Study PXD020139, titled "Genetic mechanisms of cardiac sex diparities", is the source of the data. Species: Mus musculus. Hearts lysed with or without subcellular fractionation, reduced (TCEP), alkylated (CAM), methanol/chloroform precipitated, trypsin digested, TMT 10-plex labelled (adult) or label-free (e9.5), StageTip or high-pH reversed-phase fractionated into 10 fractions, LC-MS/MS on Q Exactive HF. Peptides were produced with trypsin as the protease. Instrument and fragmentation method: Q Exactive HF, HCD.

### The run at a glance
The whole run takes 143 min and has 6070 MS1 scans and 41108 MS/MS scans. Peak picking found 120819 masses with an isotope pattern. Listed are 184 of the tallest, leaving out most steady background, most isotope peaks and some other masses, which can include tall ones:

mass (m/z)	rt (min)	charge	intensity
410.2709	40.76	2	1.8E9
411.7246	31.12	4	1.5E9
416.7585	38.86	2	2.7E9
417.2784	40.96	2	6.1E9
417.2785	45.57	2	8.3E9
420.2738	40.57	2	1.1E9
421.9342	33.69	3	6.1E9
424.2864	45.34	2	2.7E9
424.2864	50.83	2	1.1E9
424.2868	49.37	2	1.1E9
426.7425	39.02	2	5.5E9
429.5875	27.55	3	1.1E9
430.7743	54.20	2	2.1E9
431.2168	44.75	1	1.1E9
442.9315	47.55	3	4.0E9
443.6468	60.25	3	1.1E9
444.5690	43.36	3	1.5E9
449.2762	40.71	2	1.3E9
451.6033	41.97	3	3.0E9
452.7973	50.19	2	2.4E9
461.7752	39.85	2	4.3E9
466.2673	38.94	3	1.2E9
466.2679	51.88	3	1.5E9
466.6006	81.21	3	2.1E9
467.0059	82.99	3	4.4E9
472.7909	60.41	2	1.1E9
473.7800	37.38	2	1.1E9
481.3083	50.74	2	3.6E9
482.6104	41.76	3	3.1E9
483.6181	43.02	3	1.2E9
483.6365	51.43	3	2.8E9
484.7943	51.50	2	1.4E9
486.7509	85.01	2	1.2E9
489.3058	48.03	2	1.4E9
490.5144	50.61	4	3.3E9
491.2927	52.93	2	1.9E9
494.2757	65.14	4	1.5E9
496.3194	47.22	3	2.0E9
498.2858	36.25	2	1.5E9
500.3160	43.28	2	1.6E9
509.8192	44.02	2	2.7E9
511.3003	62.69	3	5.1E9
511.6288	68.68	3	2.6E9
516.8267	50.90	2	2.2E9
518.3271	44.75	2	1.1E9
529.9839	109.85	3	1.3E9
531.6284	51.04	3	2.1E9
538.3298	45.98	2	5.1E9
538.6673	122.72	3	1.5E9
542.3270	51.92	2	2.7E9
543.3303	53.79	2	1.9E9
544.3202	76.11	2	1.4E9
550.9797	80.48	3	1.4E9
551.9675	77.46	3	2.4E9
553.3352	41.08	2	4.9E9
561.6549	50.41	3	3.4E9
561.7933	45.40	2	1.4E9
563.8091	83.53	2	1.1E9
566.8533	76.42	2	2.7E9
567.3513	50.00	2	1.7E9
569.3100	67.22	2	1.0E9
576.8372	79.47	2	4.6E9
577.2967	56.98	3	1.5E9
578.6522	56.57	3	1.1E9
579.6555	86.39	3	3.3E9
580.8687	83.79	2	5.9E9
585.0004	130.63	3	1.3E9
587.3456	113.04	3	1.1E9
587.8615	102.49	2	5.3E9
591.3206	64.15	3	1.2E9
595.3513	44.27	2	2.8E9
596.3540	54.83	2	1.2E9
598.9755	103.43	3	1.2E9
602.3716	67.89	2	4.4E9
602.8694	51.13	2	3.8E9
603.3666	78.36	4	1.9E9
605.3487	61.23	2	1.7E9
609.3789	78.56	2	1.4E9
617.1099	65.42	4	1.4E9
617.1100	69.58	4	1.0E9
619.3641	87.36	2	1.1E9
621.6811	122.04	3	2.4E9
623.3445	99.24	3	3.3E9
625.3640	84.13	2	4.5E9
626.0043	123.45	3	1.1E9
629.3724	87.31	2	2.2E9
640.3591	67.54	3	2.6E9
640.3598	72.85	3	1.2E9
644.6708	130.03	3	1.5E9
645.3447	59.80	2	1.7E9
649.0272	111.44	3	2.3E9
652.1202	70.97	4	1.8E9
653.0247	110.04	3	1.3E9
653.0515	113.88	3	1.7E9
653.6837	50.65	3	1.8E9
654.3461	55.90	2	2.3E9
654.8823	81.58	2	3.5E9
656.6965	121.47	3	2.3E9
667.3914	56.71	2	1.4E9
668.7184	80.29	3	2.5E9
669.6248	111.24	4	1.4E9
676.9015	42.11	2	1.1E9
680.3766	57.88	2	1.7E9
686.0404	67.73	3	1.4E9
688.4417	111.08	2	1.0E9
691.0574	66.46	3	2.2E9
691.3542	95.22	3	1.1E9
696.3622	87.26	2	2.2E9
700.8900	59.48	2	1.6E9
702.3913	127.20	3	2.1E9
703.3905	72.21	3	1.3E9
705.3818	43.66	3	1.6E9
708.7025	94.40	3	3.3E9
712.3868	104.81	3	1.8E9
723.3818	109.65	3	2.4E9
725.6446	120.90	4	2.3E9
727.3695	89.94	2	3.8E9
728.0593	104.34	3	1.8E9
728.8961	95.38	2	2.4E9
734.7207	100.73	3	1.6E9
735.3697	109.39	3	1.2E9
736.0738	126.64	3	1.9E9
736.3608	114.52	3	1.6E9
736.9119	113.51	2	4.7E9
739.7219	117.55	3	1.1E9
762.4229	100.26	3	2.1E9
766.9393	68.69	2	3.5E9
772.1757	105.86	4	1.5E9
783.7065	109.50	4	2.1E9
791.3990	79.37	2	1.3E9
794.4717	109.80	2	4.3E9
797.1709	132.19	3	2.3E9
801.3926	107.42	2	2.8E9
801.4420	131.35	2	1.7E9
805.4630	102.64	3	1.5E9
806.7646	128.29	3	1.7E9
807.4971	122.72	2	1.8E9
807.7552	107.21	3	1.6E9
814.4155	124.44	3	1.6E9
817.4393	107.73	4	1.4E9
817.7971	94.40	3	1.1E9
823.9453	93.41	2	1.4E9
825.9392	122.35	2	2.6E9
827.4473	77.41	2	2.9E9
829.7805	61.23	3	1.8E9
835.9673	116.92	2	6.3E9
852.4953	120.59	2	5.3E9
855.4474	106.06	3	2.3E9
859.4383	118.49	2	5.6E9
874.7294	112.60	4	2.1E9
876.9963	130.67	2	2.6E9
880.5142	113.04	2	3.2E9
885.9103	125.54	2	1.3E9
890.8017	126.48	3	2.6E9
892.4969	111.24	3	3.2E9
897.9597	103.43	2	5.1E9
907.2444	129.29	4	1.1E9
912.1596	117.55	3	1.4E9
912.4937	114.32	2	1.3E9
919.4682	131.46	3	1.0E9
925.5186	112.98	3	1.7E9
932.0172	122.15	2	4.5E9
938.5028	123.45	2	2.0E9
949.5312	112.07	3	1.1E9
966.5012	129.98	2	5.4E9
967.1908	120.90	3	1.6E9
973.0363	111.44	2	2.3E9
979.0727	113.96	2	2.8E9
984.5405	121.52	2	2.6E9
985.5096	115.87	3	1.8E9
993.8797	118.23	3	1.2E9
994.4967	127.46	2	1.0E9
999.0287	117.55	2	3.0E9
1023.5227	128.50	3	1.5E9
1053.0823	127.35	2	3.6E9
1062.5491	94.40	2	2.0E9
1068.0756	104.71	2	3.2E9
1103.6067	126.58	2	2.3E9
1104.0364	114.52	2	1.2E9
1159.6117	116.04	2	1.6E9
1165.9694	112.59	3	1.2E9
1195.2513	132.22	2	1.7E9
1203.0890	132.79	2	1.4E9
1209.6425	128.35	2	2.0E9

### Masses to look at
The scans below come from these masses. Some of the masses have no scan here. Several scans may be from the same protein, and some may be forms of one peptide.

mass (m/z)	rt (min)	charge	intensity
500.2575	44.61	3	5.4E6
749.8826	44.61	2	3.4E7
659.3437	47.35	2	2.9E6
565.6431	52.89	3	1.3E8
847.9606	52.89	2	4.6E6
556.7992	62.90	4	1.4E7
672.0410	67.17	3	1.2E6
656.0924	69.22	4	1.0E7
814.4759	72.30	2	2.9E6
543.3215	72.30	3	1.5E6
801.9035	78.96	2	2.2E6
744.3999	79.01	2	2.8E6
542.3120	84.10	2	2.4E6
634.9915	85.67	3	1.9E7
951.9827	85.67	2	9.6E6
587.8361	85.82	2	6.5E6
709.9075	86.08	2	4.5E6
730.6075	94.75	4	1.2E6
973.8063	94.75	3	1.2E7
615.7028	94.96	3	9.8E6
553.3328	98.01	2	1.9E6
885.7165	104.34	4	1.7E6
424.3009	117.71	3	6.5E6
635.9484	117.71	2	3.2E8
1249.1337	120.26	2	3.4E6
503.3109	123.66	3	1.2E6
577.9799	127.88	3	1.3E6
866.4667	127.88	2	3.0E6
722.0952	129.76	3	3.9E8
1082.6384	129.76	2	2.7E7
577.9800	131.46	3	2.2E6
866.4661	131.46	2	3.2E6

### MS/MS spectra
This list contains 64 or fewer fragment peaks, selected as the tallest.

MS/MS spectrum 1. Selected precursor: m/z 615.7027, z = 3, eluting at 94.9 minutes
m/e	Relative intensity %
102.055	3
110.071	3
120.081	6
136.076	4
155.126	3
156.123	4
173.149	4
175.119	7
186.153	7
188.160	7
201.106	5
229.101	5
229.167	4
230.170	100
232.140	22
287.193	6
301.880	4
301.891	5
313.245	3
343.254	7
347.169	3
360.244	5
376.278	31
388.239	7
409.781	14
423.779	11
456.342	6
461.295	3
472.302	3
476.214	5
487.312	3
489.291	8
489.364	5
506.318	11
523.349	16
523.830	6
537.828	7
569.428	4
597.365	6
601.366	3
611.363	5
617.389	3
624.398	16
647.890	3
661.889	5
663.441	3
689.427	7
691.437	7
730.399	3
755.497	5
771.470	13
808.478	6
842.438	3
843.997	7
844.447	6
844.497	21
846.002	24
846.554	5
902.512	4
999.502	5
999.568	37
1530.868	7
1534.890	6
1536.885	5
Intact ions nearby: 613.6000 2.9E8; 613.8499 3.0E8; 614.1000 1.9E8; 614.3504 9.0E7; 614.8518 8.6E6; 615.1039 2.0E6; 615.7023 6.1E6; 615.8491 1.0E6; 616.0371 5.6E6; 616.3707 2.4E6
Annotated peaks: 376.278 is y1, 523.349 is y2, 624.398 is y3, 771.470 is y4, 902.512 is y5, 999.568 is y6, 287.193 is b1, 388.239 is b2, 489.291 is b3, 846.554 is b4, 423.779 is b4²⁺, 472.302 is b5²⁺, 537.828 is b6²⁺, 611.363 is b7²⁺, 661.889 is b8²⁺, 506.318 is y2-NH3, 360.244 is a2, 461.295 is a3, 120.081 is immonium F, 230.170 is whole tag
Candidate: [+229.1629]-GTTK[+229.1629]PMFTFK[+229.1629] (confidence 0.99)
From: Synaptopodin-2 (Synpo2, Q91YE8)

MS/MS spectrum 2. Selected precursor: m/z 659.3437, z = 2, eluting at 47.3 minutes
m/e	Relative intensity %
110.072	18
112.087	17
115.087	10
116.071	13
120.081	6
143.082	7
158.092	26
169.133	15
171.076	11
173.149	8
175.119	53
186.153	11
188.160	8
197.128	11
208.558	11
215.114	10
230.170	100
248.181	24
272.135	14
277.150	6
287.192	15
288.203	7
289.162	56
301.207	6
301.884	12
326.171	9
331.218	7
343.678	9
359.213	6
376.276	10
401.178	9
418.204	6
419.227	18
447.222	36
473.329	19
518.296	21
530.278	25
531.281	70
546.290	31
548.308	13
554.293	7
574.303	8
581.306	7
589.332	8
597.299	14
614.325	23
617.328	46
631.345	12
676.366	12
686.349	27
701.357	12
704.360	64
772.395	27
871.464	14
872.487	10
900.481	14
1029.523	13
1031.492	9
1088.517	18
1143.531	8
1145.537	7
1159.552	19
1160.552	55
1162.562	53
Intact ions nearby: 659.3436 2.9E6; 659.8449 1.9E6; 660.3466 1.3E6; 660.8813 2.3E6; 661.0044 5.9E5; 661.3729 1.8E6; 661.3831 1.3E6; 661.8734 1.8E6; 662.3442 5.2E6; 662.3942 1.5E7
Annotated peaks: 175.119 is y1, 289.162 is y3, 418.204 is y4, 614.325 is y6, 701.357 is y7, 772.395 is y8, 871.464 is y9, 1031.492 is y10, 287.192 is b1, 447.222 is b2, 546.290 is b3, 617.328 is b4, 704.360 is b5, 900.481 is b7, 1029.523 is b8, 158.092 is y1-NH3, 215.114 is y2-NH3, 272.135 is y3-NH3, 401.178 is y4-NH3, 597.299 is y6-NH3, 686.349 is b5-H2O, 419.227 is a2, 518.296 is a3, 589.332 is a4, 676.366 is a5, 872.487 is a7, 169.133 is internal PV-CO, 197.128 is internal PV, 326.171 is internal PVE, 112.087 is immonium R-NH3, 230.170 is whole tag
Candidate: [+229.1629]-GC[+57.0215]VASPVEGGR (confidence 0.99)
From: Synaptopodin-2 (Synpo2, Q91YE8)

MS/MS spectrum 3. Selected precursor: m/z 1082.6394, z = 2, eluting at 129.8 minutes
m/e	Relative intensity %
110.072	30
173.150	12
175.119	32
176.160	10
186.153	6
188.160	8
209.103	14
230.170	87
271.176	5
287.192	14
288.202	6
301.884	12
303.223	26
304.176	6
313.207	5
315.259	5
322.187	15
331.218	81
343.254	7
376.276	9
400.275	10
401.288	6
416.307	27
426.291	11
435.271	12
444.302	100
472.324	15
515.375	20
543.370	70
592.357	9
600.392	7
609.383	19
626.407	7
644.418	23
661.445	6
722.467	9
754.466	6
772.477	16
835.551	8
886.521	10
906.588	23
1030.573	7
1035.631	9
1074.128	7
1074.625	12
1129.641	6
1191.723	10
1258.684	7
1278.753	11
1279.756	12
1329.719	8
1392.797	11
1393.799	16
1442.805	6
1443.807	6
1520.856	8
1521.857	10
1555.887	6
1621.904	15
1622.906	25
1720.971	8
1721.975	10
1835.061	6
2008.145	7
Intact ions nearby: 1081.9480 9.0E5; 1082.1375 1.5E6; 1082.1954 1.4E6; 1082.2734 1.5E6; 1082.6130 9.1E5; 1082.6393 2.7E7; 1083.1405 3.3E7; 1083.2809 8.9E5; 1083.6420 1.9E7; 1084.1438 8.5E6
Annotated peaks: 175.119 is y1, 288.202 is y2, 401.288 is y3, 472.324 is y4, 609.383 is y5, 722.467 is y6, 835.551 is y7, 906.588 is y8, 1035.631 is y9, 1191.723 is y11, 1278.753 is y12, 1392.797 is y13, 1520.856 is y14, 1621.904 is y15, 1720.971 is y16, 331.218 is b1, 444.302 is b2, 543.370 is b3, 644.418 is b4, 772.477 is b5, 886.521 is b6, 1030.573 is b8, 1129.641 is b9, 1258.684 is b10, 1329.719 is b11, 1442.805 is b12, 1555.887 is b13, 271.176 is y2-NH3, 592.357 is y5-NH3, 426.291 is b2-H2O, 626.407 is b4-H2O, 754.466 is b5-H2O, 303.223 is a1, 416.307 is a2, 515.375 is a3, 1074.128 is p-NH3²⁺, 209.103 is internal HA, 322.187 is internal IHA, 435.271 is internal ALIH, 110.072 is immonium H, 230.170 is whole tag, 1074.625 is p-NH3²⁺ iso1, 1279.756 is y12 iso1, 1393.799 is y13 iso1, 1443.807 is b12 iso1, 1521.857 is y14 iso1, 1622.906 is y15 iso1, 1721.975 is y16 iso1
Candidate: [+229.1629]-TLVTQNSGVEALIHAILR (confidence 0.99)
From: Junction plakoglobin (Jup, Q02257)

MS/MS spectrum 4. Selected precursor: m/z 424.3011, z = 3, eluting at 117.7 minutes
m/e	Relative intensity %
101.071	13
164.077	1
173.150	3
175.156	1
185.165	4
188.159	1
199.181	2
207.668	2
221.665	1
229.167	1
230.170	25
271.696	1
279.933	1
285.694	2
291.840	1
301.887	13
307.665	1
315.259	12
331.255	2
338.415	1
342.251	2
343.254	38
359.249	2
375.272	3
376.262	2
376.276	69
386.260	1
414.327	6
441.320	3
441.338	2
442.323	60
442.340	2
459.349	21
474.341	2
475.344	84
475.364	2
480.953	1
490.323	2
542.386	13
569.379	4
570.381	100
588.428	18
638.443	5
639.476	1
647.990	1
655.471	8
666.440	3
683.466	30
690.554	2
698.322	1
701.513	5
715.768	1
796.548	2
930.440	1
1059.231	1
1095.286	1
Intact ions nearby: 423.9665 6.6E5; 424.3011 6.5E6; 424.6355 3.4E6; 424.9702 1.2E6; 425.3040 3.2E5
Annotated peaks: 376.276 is y1, 475.344 is y2, 588.428 is y3, 701.513 is y4, 343.254 is b1, 442.323 is b2, 570.381 is b3, 683.466 is b4, 796.548 is b5, 359.249 is y1-NH3, 666.440 is b4-NH3, 315.259 is a1, 414.327 is a2, 542.386 is a3, 655.471 is a4, 101.071 is immonium Q, 230.170 is whole tag
Candidate: [+229.1629]-LVQLLVK[+229.1629] (confidence 0.99)
From: Junction plakoglobin (Jup, Q02257)

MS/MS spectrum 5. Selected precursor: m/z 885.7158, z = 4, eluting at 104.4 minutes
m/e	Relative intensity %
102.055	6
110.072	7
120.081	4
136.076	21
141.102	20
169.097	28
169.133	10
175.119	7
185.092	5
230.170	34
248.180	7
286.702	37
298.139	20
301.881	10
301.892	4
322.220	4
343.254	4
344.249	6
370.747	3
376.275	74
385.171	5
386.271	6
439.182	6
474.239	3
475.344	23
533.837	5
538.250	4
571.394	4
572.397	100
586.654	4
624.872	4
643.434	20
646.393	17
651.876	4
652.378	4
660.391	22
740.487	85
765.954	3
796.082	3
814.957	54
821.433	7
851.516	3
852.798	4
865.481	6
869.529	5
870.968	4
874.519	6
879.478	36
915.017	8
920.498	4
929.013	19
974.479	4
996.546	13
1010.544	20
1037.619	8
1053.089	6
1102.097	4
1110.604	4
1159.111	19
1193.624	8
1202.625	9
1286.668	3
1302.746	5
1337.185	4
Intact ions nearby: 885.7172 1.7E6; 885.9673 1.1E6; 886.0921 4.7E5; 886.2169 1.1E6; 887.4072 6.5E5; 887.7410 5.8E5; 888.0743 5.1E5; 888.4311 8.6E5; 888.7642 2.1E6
Annotated peaks: nothing assigned
Candidate: not identified

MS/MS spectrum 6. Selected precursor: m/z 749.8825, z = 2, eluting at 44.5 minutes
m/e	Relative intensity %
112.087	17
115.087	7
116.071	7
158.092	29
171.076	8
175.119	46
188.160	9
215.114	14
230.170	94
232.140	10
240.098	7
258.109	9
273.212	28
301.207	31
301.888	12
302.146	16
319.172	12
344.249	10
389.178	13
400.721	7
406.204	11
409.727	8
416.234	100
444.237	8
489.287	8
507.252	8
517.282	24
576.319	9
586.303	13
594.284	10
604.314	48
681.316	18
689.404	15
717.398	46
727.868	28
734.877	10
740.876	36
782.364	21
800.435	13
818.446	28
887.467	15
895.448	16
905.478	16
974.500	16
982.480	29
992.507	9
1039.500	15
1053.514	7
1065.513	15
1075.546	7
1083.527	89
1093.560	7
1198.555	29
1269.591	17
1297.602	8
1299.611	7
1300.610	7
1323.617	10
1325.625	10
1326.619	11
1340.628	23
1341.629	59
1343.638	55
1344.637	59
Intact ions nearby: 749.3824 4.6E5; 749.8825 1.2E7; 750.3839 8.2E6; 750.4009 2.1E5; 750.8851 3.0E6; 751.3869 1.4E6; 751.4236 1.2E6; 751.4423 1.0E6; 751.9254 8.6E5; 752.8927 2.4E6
Annotated peaks: 175.119 is y1, 232.140 is y2, 319.172 is y3, 406.204 is y4, 507.252 is y5, 594.284 is y6, 681.316 is y7, 782.364 is y8, 895.448 is y9, 982.480 is y10, 1083.527 is y11, 1198.555 is y12, 301.207 is b1, 416.234 is b2, 517.282 is b3, 604.314 is b4, 717.398 is b5, 818.446 is b6, 905.478 is b7, 992.507 is b8, 1093.560 is b9, 158.092 is y1-NH3, 215.114 is y2-NH3, 302.146 is y3-NH3, 389.178 is y4-NH3, 1065.513 is y11-H2O, 586.303 is b4-H2O, 800.435 is b6-H2O, 887.467 is b7-H2O, 974.500 is b8-H2O, 1075.546 is b9-H2O, 273.212 is a1, 489.287 is a3, 576.319 is a4, 689.404 is a5, 740.876 is p-H2O²⁺, 112.087 is immonium R-NH3, 230.170 is whole tag
Candidate: [+229.1629]-ADTSLTSSTSSGR (confidence 0.99)
From: Synaptopodin-2 (Synpo2, Q91YE8)

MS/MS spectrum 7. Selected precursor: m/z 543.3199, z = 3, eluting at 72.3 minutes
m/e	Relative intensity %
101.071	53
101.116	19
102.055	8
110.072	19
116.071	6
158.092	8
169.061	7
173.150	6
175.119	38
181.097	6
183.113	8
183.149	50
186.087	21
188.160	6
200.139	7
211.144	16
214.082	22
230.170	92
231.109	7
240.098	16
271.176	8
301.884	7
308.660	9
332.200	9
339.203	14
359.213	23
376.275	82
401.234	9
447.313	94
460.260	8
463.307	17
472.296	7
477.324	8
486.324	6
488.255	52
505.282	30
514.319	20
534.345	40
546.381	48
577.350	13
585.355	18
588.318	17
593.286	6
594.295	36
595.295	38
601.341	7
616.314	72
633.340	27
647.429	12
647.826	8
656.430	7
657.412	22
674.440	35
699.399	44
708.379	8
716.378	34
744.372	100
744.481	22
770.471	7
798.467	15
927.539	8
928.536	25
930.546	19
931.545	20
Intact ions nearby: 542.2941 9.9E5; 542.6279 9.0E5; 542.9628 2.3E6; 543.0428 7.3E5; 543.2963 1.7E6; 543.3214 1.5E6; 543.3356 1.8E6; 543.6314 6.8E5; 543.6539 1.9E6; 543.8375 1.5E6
Annotated peaks: 376.275 is y1, 447.313 is y2, 546.381 is y3, 674.440 is y4, 359.213 is b1, 488.255 is b2, 616.314 is b3, 744.372 is b4, 656.430 is y4-H2O, 657.412 is y4-NH3, 460.260 is a2, 588.318 is a3, 716.378 is a4, 339.203 is internal QPL, 101.071 is immonium Q, 102.055 is immonium E, 230.170 is whole tag
Candidate: [+229.1629]-EEQQPLQVAK[+229.1629] (confidence 0.99)
From: Synaptopodin-2 (Synpo2, Q91YE8)
Probable second peptide in the scan: [+229.1629]-GNLANVIR (2+, m/z 543.34): 175.119 is y1, 401.234 is b2, 514.319 is b3, 585.355 is b4, 699.399 is b5, 798.467 is b6

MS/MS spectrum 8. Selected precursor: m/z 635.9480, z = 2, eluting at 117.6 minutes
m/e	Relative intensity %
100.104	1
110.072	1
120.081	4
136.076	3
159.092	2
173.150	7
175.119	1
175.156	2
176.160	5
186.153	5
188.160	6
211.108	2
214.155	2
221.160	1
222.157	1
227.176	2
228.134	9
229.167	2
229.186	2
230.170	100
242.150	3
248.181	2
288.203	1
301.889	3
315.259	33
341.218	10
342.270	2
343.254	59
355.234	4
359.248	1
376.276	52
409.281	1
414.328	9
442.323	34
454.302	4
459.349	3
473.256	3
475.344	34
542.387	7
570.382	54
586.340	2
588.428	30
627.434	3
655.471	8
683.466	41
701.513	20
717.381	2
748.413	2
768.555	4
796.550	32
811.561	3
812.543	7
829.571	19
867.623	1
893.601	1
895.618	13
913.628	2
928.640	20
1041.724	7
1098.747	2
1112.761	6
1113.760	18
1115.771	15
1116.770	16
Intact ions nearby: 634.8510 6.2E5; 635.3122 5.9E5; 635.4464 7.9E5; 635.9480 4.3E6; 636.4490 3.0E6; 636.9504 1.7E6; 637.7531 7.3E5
Same neutral mass as scan 4, at another charge and at about the same time. Shared peaks include scan 4's b2, b3, b4, b5, y1, y2, y3 and y4.
Annotated peaks: 376.276 is y1, 475.344 is y2, 588.428 is y3, 701.513 is y4, 829.571 is y5, 928.640 is y6, 343.254 is b1, 442.323 is b2, 570.382 is b3, 683.466 is b4, 796.550 is b5, 895.618 is b6, 359.248 is y1-NH3, 812.543 is y5-NH3, 315.259 is a1, 414.328 is a2, 542.387 is a3, 655.471 is a4, 768.555 is a5, 867.623 is a6, 627.434 is p-NH3²⁺, 214.155 is internal QL-CO, 227.176 is internal LL, 228.134 is internal VQ, 242.150 is internal QL, 341.218 is internal VQL, 355.234 is internal QLL, 454.302 is internal VQLL, 230.170 is whole tag
Candidate: [+229.1629]-LVQLLVK[+229.1629] (confidence 0.99)
From: Junction plakoglobin (Jup, Q02257)

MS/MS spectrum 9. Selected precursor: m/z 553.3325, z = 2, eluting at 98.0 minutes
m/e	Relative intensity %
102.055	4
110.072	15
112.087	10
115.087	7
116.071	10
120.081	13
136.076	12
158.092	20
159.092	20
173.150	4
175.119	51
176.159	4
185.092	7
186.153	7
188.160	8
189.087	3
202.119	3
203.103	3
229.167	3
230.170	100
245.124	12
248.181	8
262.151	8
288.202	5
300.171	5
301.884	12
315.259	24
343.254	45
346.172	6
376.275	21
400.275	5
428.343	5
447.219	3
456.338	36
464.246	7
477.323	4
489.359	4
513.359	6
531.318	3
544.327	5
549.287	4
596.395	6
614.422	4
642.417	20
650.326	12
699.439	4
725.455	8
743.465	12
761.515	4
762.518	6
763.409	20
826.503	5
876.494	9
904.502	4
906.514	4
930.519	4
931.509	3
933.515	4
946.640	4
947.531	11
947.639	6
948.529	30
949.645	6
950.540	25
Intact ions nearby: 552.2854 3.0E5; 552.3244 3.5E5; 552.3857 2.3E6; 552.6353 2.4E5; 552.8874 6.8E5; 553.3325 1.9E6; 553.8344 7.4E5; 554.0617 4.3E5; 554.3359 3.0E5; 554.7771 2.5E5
Annotated peaks: 175.119 is y1, 262.151 is y2, 464.246 is y4, 650.326 is y5, 763.409 is y6, 343.254 is b1, 456.338 is b2, 642.417 is b3, 743.465 is b4, 158.092 is y1-NH3, 245.124 is y2-NH3, 346.172 is y3-NH3, 447.219 is y4-NH3, 725.455 is b4-H2O, 826.503 is b5-H2O, 315.259 is a1, 428.343 is a2, 614.422 is a3, 544.327 is p-H2O²⁺, 185.092 is internal TT-H2O, 189.087 is internal TS, 203.103 is internal TT, 300.171 is internal LW, 112.087 is immonium R-NH3, 159.092 is immonium W, 230.170 is whole tag
Candidate: [+229.1629]-LLWTTSR (confidence 0.99)
From: Junction plakoglobin (Jup, Q02257) (or a close relative)

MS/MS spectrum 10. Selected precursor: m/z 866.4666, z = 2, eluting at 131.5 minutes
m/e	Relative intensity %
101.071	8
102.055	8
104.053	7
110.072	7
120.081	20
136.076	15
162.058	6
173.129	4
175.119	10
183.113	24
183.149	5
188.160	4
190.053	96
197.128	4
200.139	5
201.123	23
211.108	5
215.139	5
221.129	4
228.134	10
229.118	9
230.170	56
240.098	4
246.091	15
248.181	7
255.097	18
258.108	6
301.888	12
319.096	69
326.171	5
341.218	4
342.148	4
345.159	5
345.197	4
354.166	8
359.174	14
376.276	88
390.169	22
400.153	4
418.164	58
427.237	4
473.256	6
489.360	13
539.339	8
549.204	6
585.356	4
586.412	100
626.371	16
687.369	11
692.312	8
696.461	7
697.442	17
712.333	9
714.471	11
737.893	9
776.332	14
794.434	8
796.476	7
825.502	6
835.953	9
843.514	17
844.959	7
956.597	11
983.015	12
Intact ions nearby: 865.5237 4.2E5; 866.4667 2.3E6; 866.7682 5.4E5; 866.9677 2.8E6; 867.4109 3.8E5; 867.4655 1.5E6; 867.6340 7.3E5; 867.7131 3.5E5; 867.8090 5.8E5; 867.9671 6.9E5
Annotated peaks: 376.276 is y1, 489.360 is y2, 586.412 is y3, 714.471 is y4, 843.514 is y5, 956.597 is y6, 190.053 is b1, 319.096 is b2, 418.164 is b3, 549.204 is b4, 776.332 is b6, 696.461 is y4-H2O, 697.442 is y4-NH3, 825.502 is y5-H2O, 255.097 is b2-CH4SO, 354.166 is b3-CH4SO, 400.153 is b3-H2O, 712.333 is b6-CH4SO, 162.058 is a1, 390.169 is a3, 200.139 is internal NL-CO, 201.123 is internal EV-CO, 211.108 is internal EV-H2O, 228.134 is internal NL, 229.118 is internal EV, 240.098 is internal EQ-H2O, 246.091 is internal MN, 258.108 is internal EQ, 341.218 is internal NLI, 345.159 is internal VMN, 359.174 is internal MNL, 101.071 is immonium Q, 102.055 is immonium E, 104.053 is immonium M, 230.170 is whole tag
Candidate: [+42.0106]-M[+15.9949]EVMNLIEQPIK[+229.1629] (confidence 0.99)
From: Junction plakoglobin (Jup, Q02257)

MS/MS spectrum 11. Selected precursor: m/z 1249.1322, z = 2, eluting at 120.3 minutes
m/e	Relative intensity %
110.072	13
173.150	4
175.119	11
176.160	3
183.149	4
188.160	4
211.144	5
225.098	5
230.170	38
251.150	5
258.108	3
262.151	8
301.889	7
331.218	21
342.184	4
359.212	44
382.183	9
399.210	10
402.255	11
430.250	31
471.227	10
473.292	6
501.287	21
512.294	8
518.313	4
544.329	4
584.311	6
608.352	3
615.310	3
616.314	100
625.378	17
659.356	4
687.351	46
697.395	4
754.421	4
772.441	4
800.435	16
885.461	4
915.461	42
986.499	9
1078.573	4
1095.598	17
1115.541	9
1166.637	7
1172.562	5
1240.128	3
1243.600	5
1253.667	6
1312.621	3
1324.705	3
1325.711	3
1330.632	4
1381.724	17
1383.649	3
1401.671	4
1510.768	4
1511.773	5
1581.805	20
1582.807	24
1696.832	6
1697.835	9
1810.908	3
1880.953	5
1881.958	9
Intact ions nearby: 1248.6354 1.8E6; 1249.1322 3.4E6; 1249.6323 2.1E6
Annotated peaks: 175.119 is y1, 262.151 is y2, 399.210 is y3, 512.294 is y4, 625.378 is y5, 754.421 is y6, 885.461 is y7, 1095.598 is y9, 1166.637 is y10, 1253.667 is y11, 1324.705 is y12, 1381.724 is y13, 1510.768 is y14, 1581.805 is y15, 1696.832 is y16, 1880.953 is y18, 359.212 is b1, 430.250 is b2, 501.287 is b3, 616.314 is b4, 687.351 is b5, 800.435 is b6, 915.461 is b7, 986.499 is b8, 1115.541 is b9, 1172.562 is b10, 1243.600 is b11, 1330.632 is b12, 1401.671 is b13, 382.183 is y3-NH3, 608.352 is y5-NH3, 1078.573 is y9-NH3, 1312.621 is b12-H2O, 1383.649 is b13-H2O, 331.218 is a1, 402.255 is a2, 473.292 is a3, 659.356 is a5, 772.441 is a6, 1240.128 is p-NH3²⁺, 183.149 is internal PL-CO, 211.144 is internal PL, 225.098 is internal HS, 251.150 is internal LH, 258.108 is internal AAD, 342.184 is internal PLM, 471.227 is internal PLME, 584.311 is internal PLMEL, 697.395 is internal PLMELL, 110.072 is immonium H, 230.170 is whole tag, 1325.711 is y12 iso1, 1511.773 is y14 iso1, 1582.807 is y15 iso1, 1697.835 is y16 iso1, 1881.958 is y18 iso1
Candidate: [+229.1629]-EAADAIDAEGASAPLMELLHSR picked at isotope +1 (confidence 0.99)
From: Junction plakoglobin (Jup, Q02257)

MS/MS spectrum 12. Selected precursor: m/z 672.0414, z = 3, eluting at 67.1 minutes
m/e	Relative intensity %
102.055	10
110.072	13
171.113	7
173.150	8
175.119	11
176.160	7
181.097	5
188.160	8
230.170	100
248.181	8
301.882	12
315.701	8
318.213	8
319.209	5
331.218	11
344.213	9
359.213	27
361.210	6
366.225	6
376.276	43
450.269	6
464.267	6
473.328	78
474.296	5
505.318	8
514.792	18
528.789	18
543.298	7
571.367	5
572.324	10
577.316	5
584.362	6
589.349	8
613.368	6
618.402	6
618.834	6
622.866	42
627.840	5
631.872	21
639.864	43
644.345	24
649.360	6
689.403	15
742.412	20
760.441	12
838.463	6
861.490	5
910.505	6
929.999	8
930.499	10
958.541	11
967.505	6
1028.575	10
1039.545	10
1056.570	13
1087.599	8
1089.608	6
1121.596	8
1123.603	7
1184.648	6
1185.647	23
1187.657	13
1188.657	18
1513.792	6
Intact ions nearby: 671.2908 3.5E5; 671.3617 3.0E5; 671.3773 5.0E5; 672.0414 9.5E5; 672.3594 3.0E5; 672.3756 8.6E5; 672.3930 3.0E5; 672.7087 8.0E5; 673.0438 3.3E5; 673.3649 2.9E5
Annotated peaks: 376.276 is y1, 473.328 is y2, 689.403 is y4, 760.441 is y5, 861.490 is y6, 958.541 is y7, 361.210 is b1, 474.296 is b2, 315.701 is b3²⁺, 464.267 is b6²⁺, 1056.570 is b7, 528.789 is b7²⁺, 577.316 is b8²⁺, 627.840 is b9²⁺, 584.362 is y3-H2O, 613.368 is b3-NH3, 742.412 is b4-NH3, 910.505 is b6-NH3, 1039.545 is b7-NH3, 618.834 is b9-H2O²⁺, 1028.575 is a7, 102.055 is immonium E, 230.170 is whole tag
Candidate: [+229.1629]-MLREPAEPTASEPK[+229.1629] (confidence 0.99)
From: PDZ and LIM domain protein 4 (Pdlim4, P70271)

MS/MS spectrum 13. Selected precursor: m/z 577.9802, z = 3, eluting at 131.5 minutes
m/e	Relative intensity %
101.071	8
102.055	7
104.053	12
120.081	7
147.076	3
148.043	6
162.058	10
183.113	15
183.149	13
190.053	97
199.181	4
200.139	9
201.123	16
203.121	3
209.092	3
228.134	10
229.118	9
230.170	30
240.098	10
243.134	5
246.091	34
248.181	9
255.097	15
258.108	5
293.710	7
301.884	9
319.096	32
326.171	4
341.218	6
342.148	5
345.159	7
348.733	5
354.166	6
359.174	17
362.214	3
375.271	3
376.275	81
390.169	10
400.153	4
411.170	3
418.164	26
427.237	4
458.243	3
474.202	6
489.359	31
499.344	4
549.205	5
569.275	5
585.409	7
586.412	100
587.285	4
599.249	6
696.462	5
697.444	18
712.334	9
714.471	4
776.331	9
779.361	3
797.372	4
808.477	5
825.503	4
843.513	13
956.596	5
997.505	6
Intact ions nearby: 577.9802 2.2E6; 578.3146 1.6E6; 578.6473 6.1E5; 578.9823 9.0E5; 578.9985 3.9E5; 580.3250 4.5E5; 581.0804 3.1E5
Same neutral mass as scan 10, in a different charge state and at about the same time. Recurring here: that scan's b4, b6, y1, y2, y3, y4, y5 and y6.
Annotated peaks: 376.275 is y1, 489.359 is y2, 586.412 is y3, 293.710 is y3²⁺, 714.471 is y4, 843.513 is y5, 956.596 is y6, 190.053 is b1, 319.096 is b2, 418.164 is b3, 549.205 is b4, 776.331 is b6, 696.462 is y4-H2O, 697.444 is y4-NH3, 825.503 is y5-H2O, 255.097 is b2-CH4SO, 354.166 is b3-CH4SO, 400.153 is b3-H2O, 599.249 is b5-CH4SO, 712.334 is b6-CH4SO, 162.058 is a1, 390.169 is a3, 200.139 is internal NL-CO, 201.123 is internal EV-CO, 228.134 is internal NL, 229.118 is internal EV, 240.098 is internal EQ-H2O, 243.134 is internal IE, 246.091 is internal MN, 258.108 is internal EQ, 341.218 is internal NLI, 345.159 is internal VMN, 359.174 is internal MNL, 458.243 is internal VMNL, 474.202 is internal EVMN, 101.071 is immonium Q, 102.055 is immonium E, 104.053 is immonium M, 230.170 is whole tag
Candidate: [+42.0106]-M[+15.9949]EVMNLIEQPIK[+229.1629] (confidence 0.99)
From: Junction plakoglobin (Jup, Q02257)

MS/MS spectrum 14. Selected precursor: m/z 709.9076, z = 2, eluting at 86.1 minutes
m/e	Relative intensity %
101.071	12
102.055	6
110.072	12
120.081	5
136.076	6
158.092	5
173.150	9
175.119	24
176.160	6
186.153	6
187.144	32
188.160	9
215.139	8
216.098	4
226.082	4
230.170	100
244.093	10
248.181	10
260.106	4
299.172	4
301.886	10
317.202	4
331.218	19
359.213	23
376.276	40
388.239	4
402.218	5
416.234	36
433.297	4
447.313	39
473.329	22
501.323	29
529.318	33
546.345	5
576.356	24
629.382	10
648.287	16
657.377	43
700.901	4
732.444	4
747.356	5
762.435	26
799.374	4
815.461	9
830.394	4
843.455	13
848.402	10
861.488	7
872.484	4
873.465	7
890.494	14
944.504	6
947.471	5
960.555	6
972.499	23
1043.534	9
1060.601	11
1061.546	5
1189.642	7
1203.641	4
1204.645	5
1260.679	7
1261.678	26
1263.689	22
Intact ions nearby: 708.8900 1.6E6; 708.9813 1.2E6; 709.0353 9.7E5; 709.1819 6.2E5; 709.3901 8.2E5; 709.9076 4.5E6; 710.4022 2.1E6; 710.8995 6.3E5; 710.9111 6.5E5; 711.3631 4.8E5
Annotated peaks: 376.276 is y1, 447.313 is y2, 576.356 is y3, 762.435 is y4, 890.494 is y5, 1060.601 is y7, 359.213 is b1, 416.234 is b2, 529.318 is b3, 657.377 is b4, 843.455 is b5, 972.499 is b6, 1043.534 is b7, 872.484 is y5-H2O, 873.465 is y5-NH3, 331.218 is a1, 388.239 is a2, 501.323 is a3, 629.382 is a4, 815.461 is a5, 944.504 is a6, 700.901 is p-H2O²⁺, 299.172 is internal GIQ, 101.071 is immonium Q, 102.055 is immonium E, 230.170 is whole tag
Candidate: [+229.1629]-EGIQWEAK[+229.1629] (confidence 0.99)
From: Chromodomain-helicase-DNA-binding protein 4 (Chd4, Q6PDQ2)
Probable second peptide in the scan: [+229.1629]-GDMDVTVPK[+229.1629] (2+, m/z 710.40): 402.218 is b2, 473.329 is y2, 648.287 is b4, 747.356 is b5, 848.402 is b6, 947.471 is b7

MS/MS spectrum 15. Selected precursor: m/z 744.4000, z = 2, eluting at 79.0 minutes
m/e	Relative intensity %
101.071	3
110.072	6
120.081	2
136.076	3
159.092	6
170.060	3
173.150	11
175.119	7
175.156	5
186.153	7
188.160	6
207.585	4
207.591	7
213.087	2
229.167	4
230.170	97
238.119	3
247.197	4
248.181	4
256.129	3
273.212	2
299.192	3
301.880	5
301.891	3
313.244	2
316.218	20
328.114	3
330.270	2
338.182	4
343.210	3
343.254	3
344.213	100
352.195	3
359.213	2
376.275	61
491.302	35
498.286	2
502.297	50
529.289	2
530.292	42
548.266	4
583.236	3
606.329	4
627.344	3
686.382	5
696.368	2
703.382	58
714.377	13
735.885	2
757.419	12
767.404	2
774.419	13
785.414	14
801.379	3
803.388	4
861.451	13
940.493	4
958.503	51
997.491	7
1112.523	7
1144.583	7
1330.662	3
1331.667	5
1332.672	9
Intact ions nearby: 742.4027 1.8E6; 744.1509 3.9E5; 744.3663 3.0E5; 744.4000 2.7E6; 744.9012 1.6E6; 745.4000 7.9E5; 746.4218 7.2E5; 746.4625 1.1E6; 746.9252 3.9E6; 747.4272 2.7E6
Annotated peaks: 376.275 is y1, 491.302 is y2, 606.329 is y3, 703.382 is y4, 352.195 is y4²⁺, 774.419 is y5, 861.451 is y6, 958.503 is y7, 1144.583 is y8, 344.213 is b1, 530.292 is b2, 627.344 is b3, 714.377 is b4, 785.414 is b5, 997.491 is b7, 1112.523 is b8, 940.493 is y7-H2O, 696.368 is b4-H2O, 767.404 is b5-H2O, 316.218 is a1, 502.297 is a2, 686.382 is a4, 757.419 is a5, 735.885 is p-NH3²⁺, 213.087 is internal PD, 238.119 is internal PSA-H2O, 256.129 is internal PSA, 328.114 is internal PDD, 583.236 is internal PSAPDD, 159.092 is immonium W, 230.170 is whole tag
Candidate: [+229.1629]-NWPSAPDDK[+229.1629] (confidence 0.99)
From: PDZ and LIM domain protein 4 (Pdlim4, P70271)

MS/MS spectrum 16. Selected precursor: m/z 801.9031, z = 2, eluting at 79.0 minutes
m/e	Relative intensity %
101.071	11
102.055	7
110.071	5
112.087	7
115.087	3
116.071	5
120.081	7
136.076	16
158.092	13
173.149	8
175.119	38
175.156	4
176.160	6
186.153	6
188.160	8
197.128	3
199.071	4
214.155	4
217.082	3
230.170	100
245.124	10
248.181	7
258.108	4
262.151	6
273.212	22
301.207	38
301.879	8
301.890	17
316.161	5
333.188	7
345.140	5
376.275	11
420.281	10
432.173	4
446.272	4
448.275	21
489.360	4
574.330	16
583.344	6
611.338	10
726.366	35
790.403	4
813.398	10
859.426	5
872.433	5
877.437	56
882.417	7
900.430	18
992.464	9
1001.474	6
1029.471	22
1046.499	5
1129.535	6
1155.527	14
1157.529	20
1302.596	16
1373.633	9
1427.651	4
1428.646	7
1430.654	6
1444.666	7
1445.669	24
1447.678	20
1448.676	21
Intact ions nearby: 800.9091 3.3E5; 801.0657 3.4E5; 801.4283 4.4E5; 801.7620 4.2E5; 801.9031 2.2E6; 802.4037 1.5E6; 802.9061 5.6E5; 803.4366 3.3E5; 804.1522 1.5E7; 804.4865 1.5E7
Annotated peaks: 175.119 is y1, 262.151 is y2, 333.188 is y3, 446.272 is y4, 574.330 is y5, 790.403 is y7, 877.437 is y8, 992.464 is y9, 1155.527 is y10, 1302.596 is y11, 301.207 is b1, 448.275 is b2, 611.338 is b3, 726.366 is b4, 813.398 is b5, 900.430 is b6, 1029.471 is b7, 1157.529 is b8, 158.092 is y1-NH3, 245.124 is y2-NH3, 316.161 is y3-NH3, 859.426 is y8-H2O, 882.417 is b6-H2O, 273.212 is a1, 420.281 is a2, 583.344 is a3, 872.433 is a6, 1001.474 is a7, 1129.535 is a8, 199.071 is internal SE-H2O, 217.082 is internal SE, 258.108 is internal EQ, 345.140 is internal SEQ, 432.173 is internal SSEQ, 101.071 is immonium Q, 102.055 is immonium E, 112.087 is immonium R-NH3, 120.081 is immonium F, 136.076 is immonium Y, 230.170 is whole tag
Candidate: [+229.1629]-AFYDSSEQIASR (confidence 0.99)
From: Synaptopodin-2 (Synpo2, Q91YE8)

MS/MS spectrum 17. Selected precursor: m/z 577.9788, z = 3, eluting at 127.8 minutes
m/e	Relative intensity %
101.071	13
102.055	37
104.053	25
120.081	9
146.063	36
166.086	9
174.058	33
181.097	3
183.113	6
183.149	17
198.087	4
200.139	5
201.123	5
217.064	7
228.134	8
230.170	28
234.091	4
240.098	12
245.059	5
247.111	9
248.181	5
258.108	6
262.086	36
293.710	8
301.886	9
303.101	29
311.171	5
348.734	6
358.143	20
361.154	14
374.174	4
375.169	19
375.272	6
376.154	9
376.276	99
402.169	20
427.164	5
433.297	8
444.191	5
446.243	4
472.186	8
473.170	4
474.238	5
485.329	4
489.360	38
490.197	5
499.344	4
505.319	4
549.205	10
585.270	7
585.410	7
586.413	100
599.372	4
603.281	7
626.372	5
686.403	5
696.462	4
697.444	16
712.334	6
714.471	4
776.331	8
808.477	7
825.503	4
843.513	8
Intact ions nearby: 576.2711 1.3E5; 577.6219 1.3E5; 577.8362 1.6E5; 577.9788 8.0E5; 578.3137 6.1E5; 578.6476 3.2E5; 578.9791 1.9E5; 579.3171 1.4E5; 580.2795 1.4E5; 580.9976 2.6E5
The same neutral mass as scan 10, at another charge, but 4 min earlier. A modification may sit on another residue here, which would move the fragments between the two sites. Shared peaks include scan 10's b4, b6, y1, y2, y3, y4 and y5.
Annotated peaks: 376.276 is y1, 489.360 is y2, 586.413 is y3, 293.710 is y3²⁺, 714.471 is y4, 843.513 is y5, 174.058 is b1, 303.101 is b2, 402.169 is b3, 549.205 is b4, 776.331 is b6, 696.462 is y4-H2O, 697.444 is y4-NH3, 825.503 is y5-H2O, 712.334 is b6-CH4SO, 146.063 is a1, 374.174 is a3, 200.139 is internal NL-CO, 228.134 is internal NL, 234.091 is internal M[+15.9949]N-CO, 240.098 is internal EQ-H2O, 247.111 is internal VM[+15.9949], 258.108 is internal EQ, 262.086 is internal M[+15.9949]N, 358.143 is internal EVM[+15.9949]-H2O, 361.154 is internal VM[+15.9949]N, 375.169 is internal M[+15.9949]NL, 376.154 is internal EVM[+15.9949], 474.238 is internal VM[+15.9949]NL, 490.197 is internal EVM[+15.9949]N, 101.071 is immonium Q, 102.055 is immonium E, 104.053 is immonium M, 230.170 is whole tag
Candidate: [+42.0106]-MEVM[+15.9949]NLIEQPIK[+229.1629] (confidence 0.99)
From: Junction plakoglobin (Jup, Q02257)

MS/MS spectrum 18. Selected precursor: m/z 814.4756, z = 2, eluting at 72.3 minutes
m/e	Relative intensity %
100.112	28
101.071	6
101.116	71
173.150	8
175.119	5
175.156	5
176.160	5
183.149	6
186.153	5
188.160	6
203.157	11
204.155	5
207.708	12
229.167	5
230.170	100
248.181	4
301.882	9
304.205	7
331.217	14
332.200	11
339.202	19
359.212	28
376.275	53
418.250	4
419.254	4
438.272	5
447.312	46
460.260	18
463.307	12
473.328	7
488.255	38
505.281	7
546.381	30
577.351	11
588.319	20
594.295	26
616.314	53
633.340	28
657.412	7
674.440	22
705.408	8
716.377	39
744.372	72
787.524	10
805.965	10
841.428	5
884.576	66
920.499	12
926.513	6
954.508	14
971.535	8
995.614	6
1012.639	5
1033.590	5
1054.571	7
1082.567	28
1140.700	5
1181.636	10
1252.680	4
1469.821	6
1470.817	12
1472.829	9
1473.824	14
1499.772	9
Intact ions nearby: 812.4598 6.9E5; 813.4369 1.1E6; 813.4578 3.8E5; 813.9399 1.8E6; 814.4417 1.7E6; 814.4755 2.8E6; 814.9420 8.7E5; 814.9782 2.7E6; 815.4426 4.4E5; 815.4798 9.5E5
Same neutral mass as scan 7, at another charge and at about the same time. The peaks in common include scan 7's b1, b2, b3, b4, y1, y2, y3 and y4.
Annotated peaks: 376.275 is y1, 447.312 is y2, 546.381 is y3, 674.440 is y4, 787.524 is y5, 884.576 is y6, 1012.639 is y7, 1140.700 is y8, 359.212 is b1, 488.255 is b2, 616.314 is b3, 744.372 is b4, 841.428 is b5, 954.508 is b6, 1082.567 is b7, 1181.636 is b8, 1252.680 is b9, 657.412 is y4-NH3, 995.614 is y7-NH3, 331.217 is a1, 460.260 is a2, 588.319 is a3, 716.377 is a4, 926.513 is a6, 1054.571 is a7, 805.965 is p-NH3²⁺, 339.202 is internal QPL, 438.272 is internal PLQV, 101.071 is immonium Q, 230.170 is whole tag
Candidate: [+229.1629]-EEQQPLQVAK[+229.1629] (confidence 0.99)
From: Synaptopodin-2 (Synpo2, Q91YE8)

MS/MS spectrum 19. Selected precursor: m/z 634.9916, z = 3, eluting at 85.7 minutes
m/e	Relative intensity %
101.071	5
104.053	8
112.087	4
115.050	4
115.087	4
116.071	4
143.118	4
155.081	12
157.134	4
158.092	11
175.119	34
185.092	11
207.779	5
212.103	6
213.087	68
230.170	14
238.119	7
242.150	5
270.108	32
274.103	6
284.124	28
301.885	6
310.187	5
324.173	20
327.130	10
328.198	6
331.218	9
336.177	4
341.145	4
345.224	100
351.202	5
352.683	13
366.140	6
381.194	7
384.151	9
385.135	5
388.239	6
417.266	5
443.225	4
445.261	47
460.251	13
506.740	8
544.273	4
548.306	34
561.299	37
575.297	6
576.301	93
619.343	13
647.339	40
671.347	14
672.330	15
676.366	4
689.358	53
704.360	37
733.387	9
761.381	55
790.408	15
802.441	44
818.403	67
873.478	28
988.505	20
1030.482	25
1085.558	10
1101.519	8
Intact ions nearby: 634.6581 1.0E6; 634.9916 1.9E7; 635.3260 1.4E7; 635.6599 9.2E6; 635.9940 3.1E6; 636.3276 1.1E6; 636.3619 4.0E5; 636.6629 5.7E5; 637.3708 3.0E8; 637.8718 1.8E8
Annotated peaks: 175.119 is y1, 345.224 is y3, 460.251 is y4, 561.299 is y5, 689.358 is y6, 802.441 is y7, 873.478 is y8, 988.505 is y9, 1085.558 is y10, 331.218 is b1, 388.239 is b2, 445.261 is b3, 576.301 is b4, 647.339 is b5, 704.360 is b6, 761.381 is b7, 818.403 is b8, 1030.482 is b10, 1101.519 is b11, 158.092 is y1-NH3, 328.198 is y3-NH3, 443.225 is y4-NH3, 544.273 is y5-NH3, 671.347 is y6-H2O, 672.330 is y6-NH3, 336.177 is y6-H2O²⁺, 417.266 is a3, 548.306 is a4, 619.343 is a5, 676.366 is a6, 733.387 is a7, 790.408 is a8, 115.050 is internal GG, 155.081 is internal GP, 185.092 is internal PD-CO, 212.103 is internal GGP, 213.087 is internal PD, 242.150 is internal LQ, 270.108 is internal GPD, 274.103 is internal TDG, 284.124 is internal PDA, 327.130 is internal GGPD, 341.145 is internal GPDA, 101.071 is immonium Q, 104.053 is immonium M, 112.087 is immonium R-NH3, 230.170 is whole tag
Candidate: [+229.1629]-TGGMAGGGPDALQTDGLR (confidence 0.99)
From: Synaptopodin-2 (Synpo2, Q91YE8)

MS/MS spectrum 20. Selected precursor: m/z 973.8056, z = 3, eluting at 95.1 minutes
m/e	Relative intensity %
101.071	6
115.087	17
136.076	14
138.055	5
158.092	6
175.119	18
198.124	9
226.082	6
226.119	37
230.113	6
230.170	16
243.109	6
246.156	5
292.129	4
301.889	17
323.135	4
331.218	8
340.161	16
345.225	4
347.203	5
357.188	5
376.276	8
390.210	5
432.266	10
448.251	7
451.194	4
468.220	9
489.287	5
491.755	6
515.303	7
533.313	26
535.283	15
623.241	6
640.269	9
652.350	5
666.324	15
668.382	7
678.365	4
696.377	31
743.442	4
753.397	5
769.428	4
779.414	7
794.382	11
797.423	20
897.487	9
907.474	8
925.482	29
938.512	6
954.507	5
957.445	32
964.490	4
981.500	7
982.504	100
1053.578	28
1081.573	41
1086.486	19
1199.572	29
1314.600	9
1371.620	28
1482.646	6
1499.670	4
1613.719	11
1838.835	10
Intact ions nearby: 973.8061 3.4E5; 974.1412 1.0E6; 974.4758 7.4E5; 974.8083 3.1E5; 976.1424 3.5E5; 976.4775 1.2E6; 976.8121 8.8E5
Annotated peaks: 175.119 is y1, 246.156 is y2, 347.203 is y3, 448.251 is y4, 535.283 is y5, 666.324 is y6, 794.382 is y7, 957.445 is y8, 1086.486 is y9, 1199.572 is y10, 1314.600 is y11, 1371.620 is y12, 1499.670 is y13, 1613.719 is y14, 1838.835 is y16, 331.218 is b1, 432.266 is b2, 533.313 is b3, 696.377 is b4, 797.423 is b5, 925.482 is b6, 982.504 is b7, 1081.573 is b8, 158.092 is y1-NH3, 1482.646 is y13-NH3, 515.303 is b3-H2O, 678.365 is b4-H2O, 779.414 is b5-H2O, 907.474 is b6-H2O, 964.490 is b7-H2O, 668.382 is a4, 769.428 is a5, 897.487 is a6, 954.507 is a7, 1053.578 is a8, 198.124 is internal PQ-CO, 226.119 is internal PQ, 230.113 is internal TQ, 243.109 is internal QN, 292.129 is internal YQ, 340.161 is internal PQN, 468.220 is internal PQNQ, 640.269 is internal PQNQGD, 101.071 is immonium Q, 136.076 is immonium Y, 230.170 is whole tag
Candidate: [+229.1629]-TTTYTQGVPQNQGDLEYQMSTTAR (confidence 0.99)
From: Junction plakoglobin (Jup, Q02257)

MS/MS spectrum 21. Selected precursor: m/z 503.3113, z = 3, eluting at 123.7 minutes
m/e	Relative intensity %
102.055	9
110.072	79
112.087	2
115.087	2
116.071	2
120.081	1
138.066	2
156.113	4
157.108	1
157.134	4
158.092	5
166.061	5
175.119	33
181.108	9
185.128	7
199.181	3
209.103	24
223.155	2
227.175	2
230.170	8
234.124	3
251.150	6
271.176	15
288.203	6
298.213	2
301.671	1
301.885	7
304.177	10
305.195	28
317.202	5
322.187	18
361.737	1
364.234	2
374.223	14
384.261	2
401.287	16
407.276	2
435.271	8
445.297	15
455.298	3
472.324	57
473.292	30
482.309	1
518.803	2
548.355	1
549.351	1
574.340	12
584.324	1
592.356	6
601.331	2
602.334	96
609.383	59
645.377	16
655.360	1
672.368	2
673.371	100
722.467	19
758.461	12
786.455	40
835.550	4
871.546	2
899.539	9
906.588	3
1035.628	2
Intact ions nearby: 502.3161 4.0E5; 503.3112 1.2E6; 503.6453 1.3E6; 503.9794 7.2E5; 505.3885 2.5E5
Relative to scan 3, the neutral mass is about 656.35 Da lighter. Shared peaks include scan 3's y2, y3, y4, y5, y6, y7, y8 and y9. Shifted by that mass: that scan's b8 to 374.223 (b2 here), b9 to 473.292 (b3 here), b10 to 602.334 (b4 here), b11 to 673.371 (b5 here), b12 to 786.455 (b6 here).
Annotated peaks: 175.119 is y1, 288.203 is y2, 401.287 is y3, 472.324 is y4, 609.383 is y5, 305.195 is y5²⁺, 722.467 is y6, 361.737 is y6²⁺, 835.550 is y7, 906.588 is y8, 1035.628 is y9, 317.202 is b1, 374.223 is b2, 473.292 is b3, 602.334 is b4, 673.371 is b5, 786.455 is b6, 899.539 is b7, 518.803 is b8²⁺, 157.108 is y1-H2O, 158.092 is y1-NH3, 271.176 is y2-NH3, 384.261 is y3-NH3, 455.298 is y4-NH3, 592.356 is y5-NH3, 584.324 is b4-H2O, 655.360 is b5-H2O, 445.297 is a3, 574.340 is a4, 645.377 is a5, 758.461 is a6, 871.546 is a7, 157.134 is internal AL-CO, 181.108 is internal HA-CO, 185.128 is internal AL, 199.181 is internal LI-CO, 209.103 is internal HA, 223.155 is internal IH-CO, 227.175 is internal LI, 251.150 is internal IH, 298.213 is internal ALI, 322.187 is internal IHA, 364.234 is internal LIH, 435.271 is internal ALIH, 102.055 is immonium E, 110.072 is immonium H, 112.087 is immonium R-NH3, 230.170 is whole tag
Candidate: [+229.1629]-SGVEALIHAILR (confidence 0.99)
From: Junction plakoglobin (Jup, Q02257)

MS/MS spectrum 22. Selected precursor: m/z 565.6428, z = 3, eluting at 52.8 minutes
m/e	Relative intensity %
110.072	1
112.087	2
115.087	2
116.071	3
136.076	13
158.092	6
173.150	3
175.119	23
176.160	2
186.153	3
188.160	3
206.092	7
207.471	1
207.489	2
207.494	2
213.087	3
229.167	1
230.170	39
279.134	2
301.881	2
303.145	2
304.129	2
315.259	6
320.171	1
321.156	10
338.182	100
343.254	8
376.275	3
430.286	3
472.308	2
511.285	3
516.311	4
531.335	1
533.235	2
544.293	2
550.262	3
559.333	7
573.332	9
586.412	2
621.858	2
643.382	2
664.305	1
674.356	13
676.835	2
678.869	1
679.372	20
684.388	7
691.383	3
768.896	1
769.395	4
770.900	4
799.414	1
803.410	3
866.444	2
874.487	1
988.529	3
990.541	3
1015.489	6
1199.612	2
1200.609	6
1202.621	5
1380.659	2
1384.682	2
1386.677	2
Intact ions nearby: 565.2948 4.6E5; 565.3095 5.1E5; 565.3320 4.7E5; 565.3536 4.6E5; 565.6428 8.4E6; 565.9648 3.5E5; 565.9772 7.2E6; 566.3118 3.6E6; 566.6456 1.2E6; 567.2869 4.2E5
Annotated peaks: 175.119 is y1, 338.182 is y2, 550.262 is y4, 664.305 is y5, 511.285 is y6²⁺, 676.835 is y9²⁺, 343.254 is b1, 430.286 is b2, 559.333 is b3, 674.356 is b4, 516.311 is b5²⁺, 573.332 is b6²⁺, 621.858 is b7²⁺, 679.372 is b8²⁺, 158.092 is y1-NH3, 320.171 is y2-H2O, 321.156 is y2-NH3, 533.235 is y4-NH3, 315.259 is a1, 531.335 is a3, 213.087 is internal PD, 472.308 is internal K[+229.1629]N, 684.388 is internal DK[+229.1629]NP, 112.087 is immonium R-NH3, 136.076 is immonium Y, 230.170 is whole tag
Candidate: [+229.1629]-ISEDK[+229.1629]NPDYR (confidence 0.99)
From: Junction plakoglobin (Jup, Q02257)

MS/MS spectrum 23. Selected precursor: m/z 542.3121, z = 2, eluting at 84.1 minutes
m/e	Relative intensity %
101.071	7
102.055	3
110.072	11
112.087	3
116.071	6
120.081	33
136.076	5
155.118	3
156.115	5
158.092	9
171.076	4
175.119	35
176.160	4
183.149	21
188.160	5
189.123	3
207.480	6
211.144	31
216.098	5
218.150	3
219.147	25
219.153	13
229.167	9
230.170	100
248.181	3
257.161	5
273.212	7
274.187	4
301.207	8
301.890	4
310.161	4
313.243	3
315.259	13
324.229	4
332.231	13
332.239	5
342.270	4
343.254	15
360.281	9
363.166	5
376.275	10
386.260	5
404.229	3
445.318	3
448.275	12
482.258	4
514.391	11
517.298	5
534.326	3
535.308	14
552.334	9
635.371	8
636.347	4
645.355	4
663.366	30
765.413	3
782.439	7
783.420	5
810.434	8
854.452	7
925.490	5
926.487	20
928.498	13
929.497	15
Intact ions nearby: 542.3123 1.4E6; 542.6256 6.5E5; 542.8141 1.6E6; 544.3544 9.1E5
Annotated peaks: 175.119 is y1, 274.187 is y2, 636.347 is y5, 783.420 is y6, 301.207 is b1, 448.275 is b2, 535.308 is b3, 663.366 is b4, 810.434 is b5, 158.092 is y1-NH3, 257.161 is y2-NH3, 404.229 is y3-NH3, 310.161 is y5-NH3²⁺, 517.298 is b3-H2O, 645.355 is b4-H2O, 273.212 is a1, 635.371 is a4, 782.439 is a5, 363.166 is internal FSQ, 101.071 is immonium Q, 112.087 is immonium R-NH3, 120.081 is immonium F, 230.170 is whole tag
Candidate: [+229.1629]-AFSQFVR (confidence 0.99)
From: Chromodomain-helicase-DNA-binding protein 4 (Chd4, Q6PDQ2)

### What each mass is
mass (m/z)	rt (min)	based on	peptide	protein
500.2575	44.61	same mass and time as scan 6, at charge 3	[+229.1629]-ADTSLTSSTSSGR	Synpo2
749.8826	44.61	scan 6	[+229.1629]-ADTSLTSSTSSGR	Synpo2
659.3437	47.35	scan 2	[+229.1629]-GC[+57.0215]VASPVEGGR	Synpo2
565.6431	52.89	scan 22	[+229.1629]-ISEDK[+229.1629]NPDYR	Jup
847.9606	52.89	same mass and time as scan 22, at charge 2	[+229.1629]-ISEDK[+229.1629]NPDYR	Jup
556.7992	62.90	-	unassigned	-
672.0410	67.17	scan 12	[+229.1629]-MLREPAEPTASEPK[+229.1629]	Pdlim4
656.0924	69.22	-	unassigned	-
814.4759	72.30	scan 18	[+229.1629]-EEQQPLQVAK[+229.1629]	Synpo2
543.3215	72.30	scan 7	[+229.1629]-EEQQPLQVAK[+229.1629]	Synpo2
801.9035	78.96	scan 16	[+229.1629]-AFYDSSEQIASR	Synpo2
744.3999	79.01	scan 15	[+229.1629]-NWPSAPDDK[+229.1629]	Pdlim4
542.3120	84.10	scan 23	[+229.1629]-AFSQFVR	Chd4
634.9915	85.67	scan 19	[+229.1629]-TGGMAGGGPDALQTDGLR	Synpo2
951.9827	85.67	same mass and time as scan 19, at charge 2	[+229.1629]-TGGMAGGGPDALQTDGLR	Synpo2
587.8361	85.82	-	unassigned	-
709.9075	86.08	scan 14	[+229.1629]-EGIQWEAK[+229.1629]	Chd4
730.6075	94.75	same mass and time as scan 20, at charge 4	[+229.1629]-TTTYTQGVPQNQGDLEYQMSTTAR	Jup
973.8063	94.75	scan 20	[+229.1629]-TTTYTQGVPQNQGDLEYQMSTTAR	Jup
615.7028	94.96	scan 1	[+229.1629]-GTTK[+229.1629]PMFTFK[+229.1629]	Synpo2
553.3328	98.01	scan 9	[+229.1629]-LLWTTSR	Jup (or a close relative)
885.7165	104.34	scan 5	unassigned	-
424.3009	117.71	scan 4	[+229.1629]-LVQLLVK[+229.1629]	Jup
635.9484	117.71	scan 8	[+229.1629]-LVQLLVK[+229.1629]	Jup
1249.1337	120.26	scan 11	[+229.1629]-EAADAIDAEGASAPLMELLHSR picked at isotope +1	Jup
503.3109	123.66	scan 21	[+229.1629]-SGVEALIHAILR	Jup
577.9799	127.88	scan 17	[+42.0106]-MEVM[+15.9949]NLIEQPIK[+229.1629]	Jup
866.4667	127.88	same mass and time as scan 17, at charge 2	[+42.0106]-MEVM[+15.9949]NLIEQPIK[+229.1629]	Jup
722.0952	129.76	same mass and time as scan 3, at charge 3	[+229.1629]-TLVTQNSGVEALIHAILR	Jup
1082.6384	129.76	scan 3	[+229.1629]-TLVTQNSGVEALIHAILR	Jup
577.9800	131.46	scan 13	[+42.0106]-M[+15.9949]EVMNLIEQPIK[+229.1629]	Jup
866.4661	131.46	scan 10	[+42.0106]-M[+15.9949]EVMNLIEQPIK[+229.1629]	Jup

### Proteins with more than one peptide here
- Scans 1, 2, 6, 7, 16, 18 and 19: 6 peptides of Synaptopodin-2 (Synpo2, Q91YE8). These scans cover residues 26-35, 244-256, 296-306, 507-524, 651-662 and 683-692 of its 1087 residues.
- Scans 3, 4, 8, 9, 10, 11, 13, 17, 20, 21 and 22: 8 peptides of Junction plakoglobin (Jup, Q02257). These scans cover residues 1-12, 58-81, 327-333, 427-444, 527-533, 616-637 and 652-661 of its 745 residues. 1 of the peptides could also come from a close relative.
- Scans 12 and 15: 2 peptides of PDZ and LIM domain protein 4 (Pdlim4, P70271). These scans cover residues 87-95 and 193-206 of its 330 residues.
- Scans 14 and 23: 2 peptides of Chromodomain-helicase-DNA-binding protein 4 (Chd4, Q6PDQ2). These scans cover residues 173-179 and 410-417 of its 1915 residues.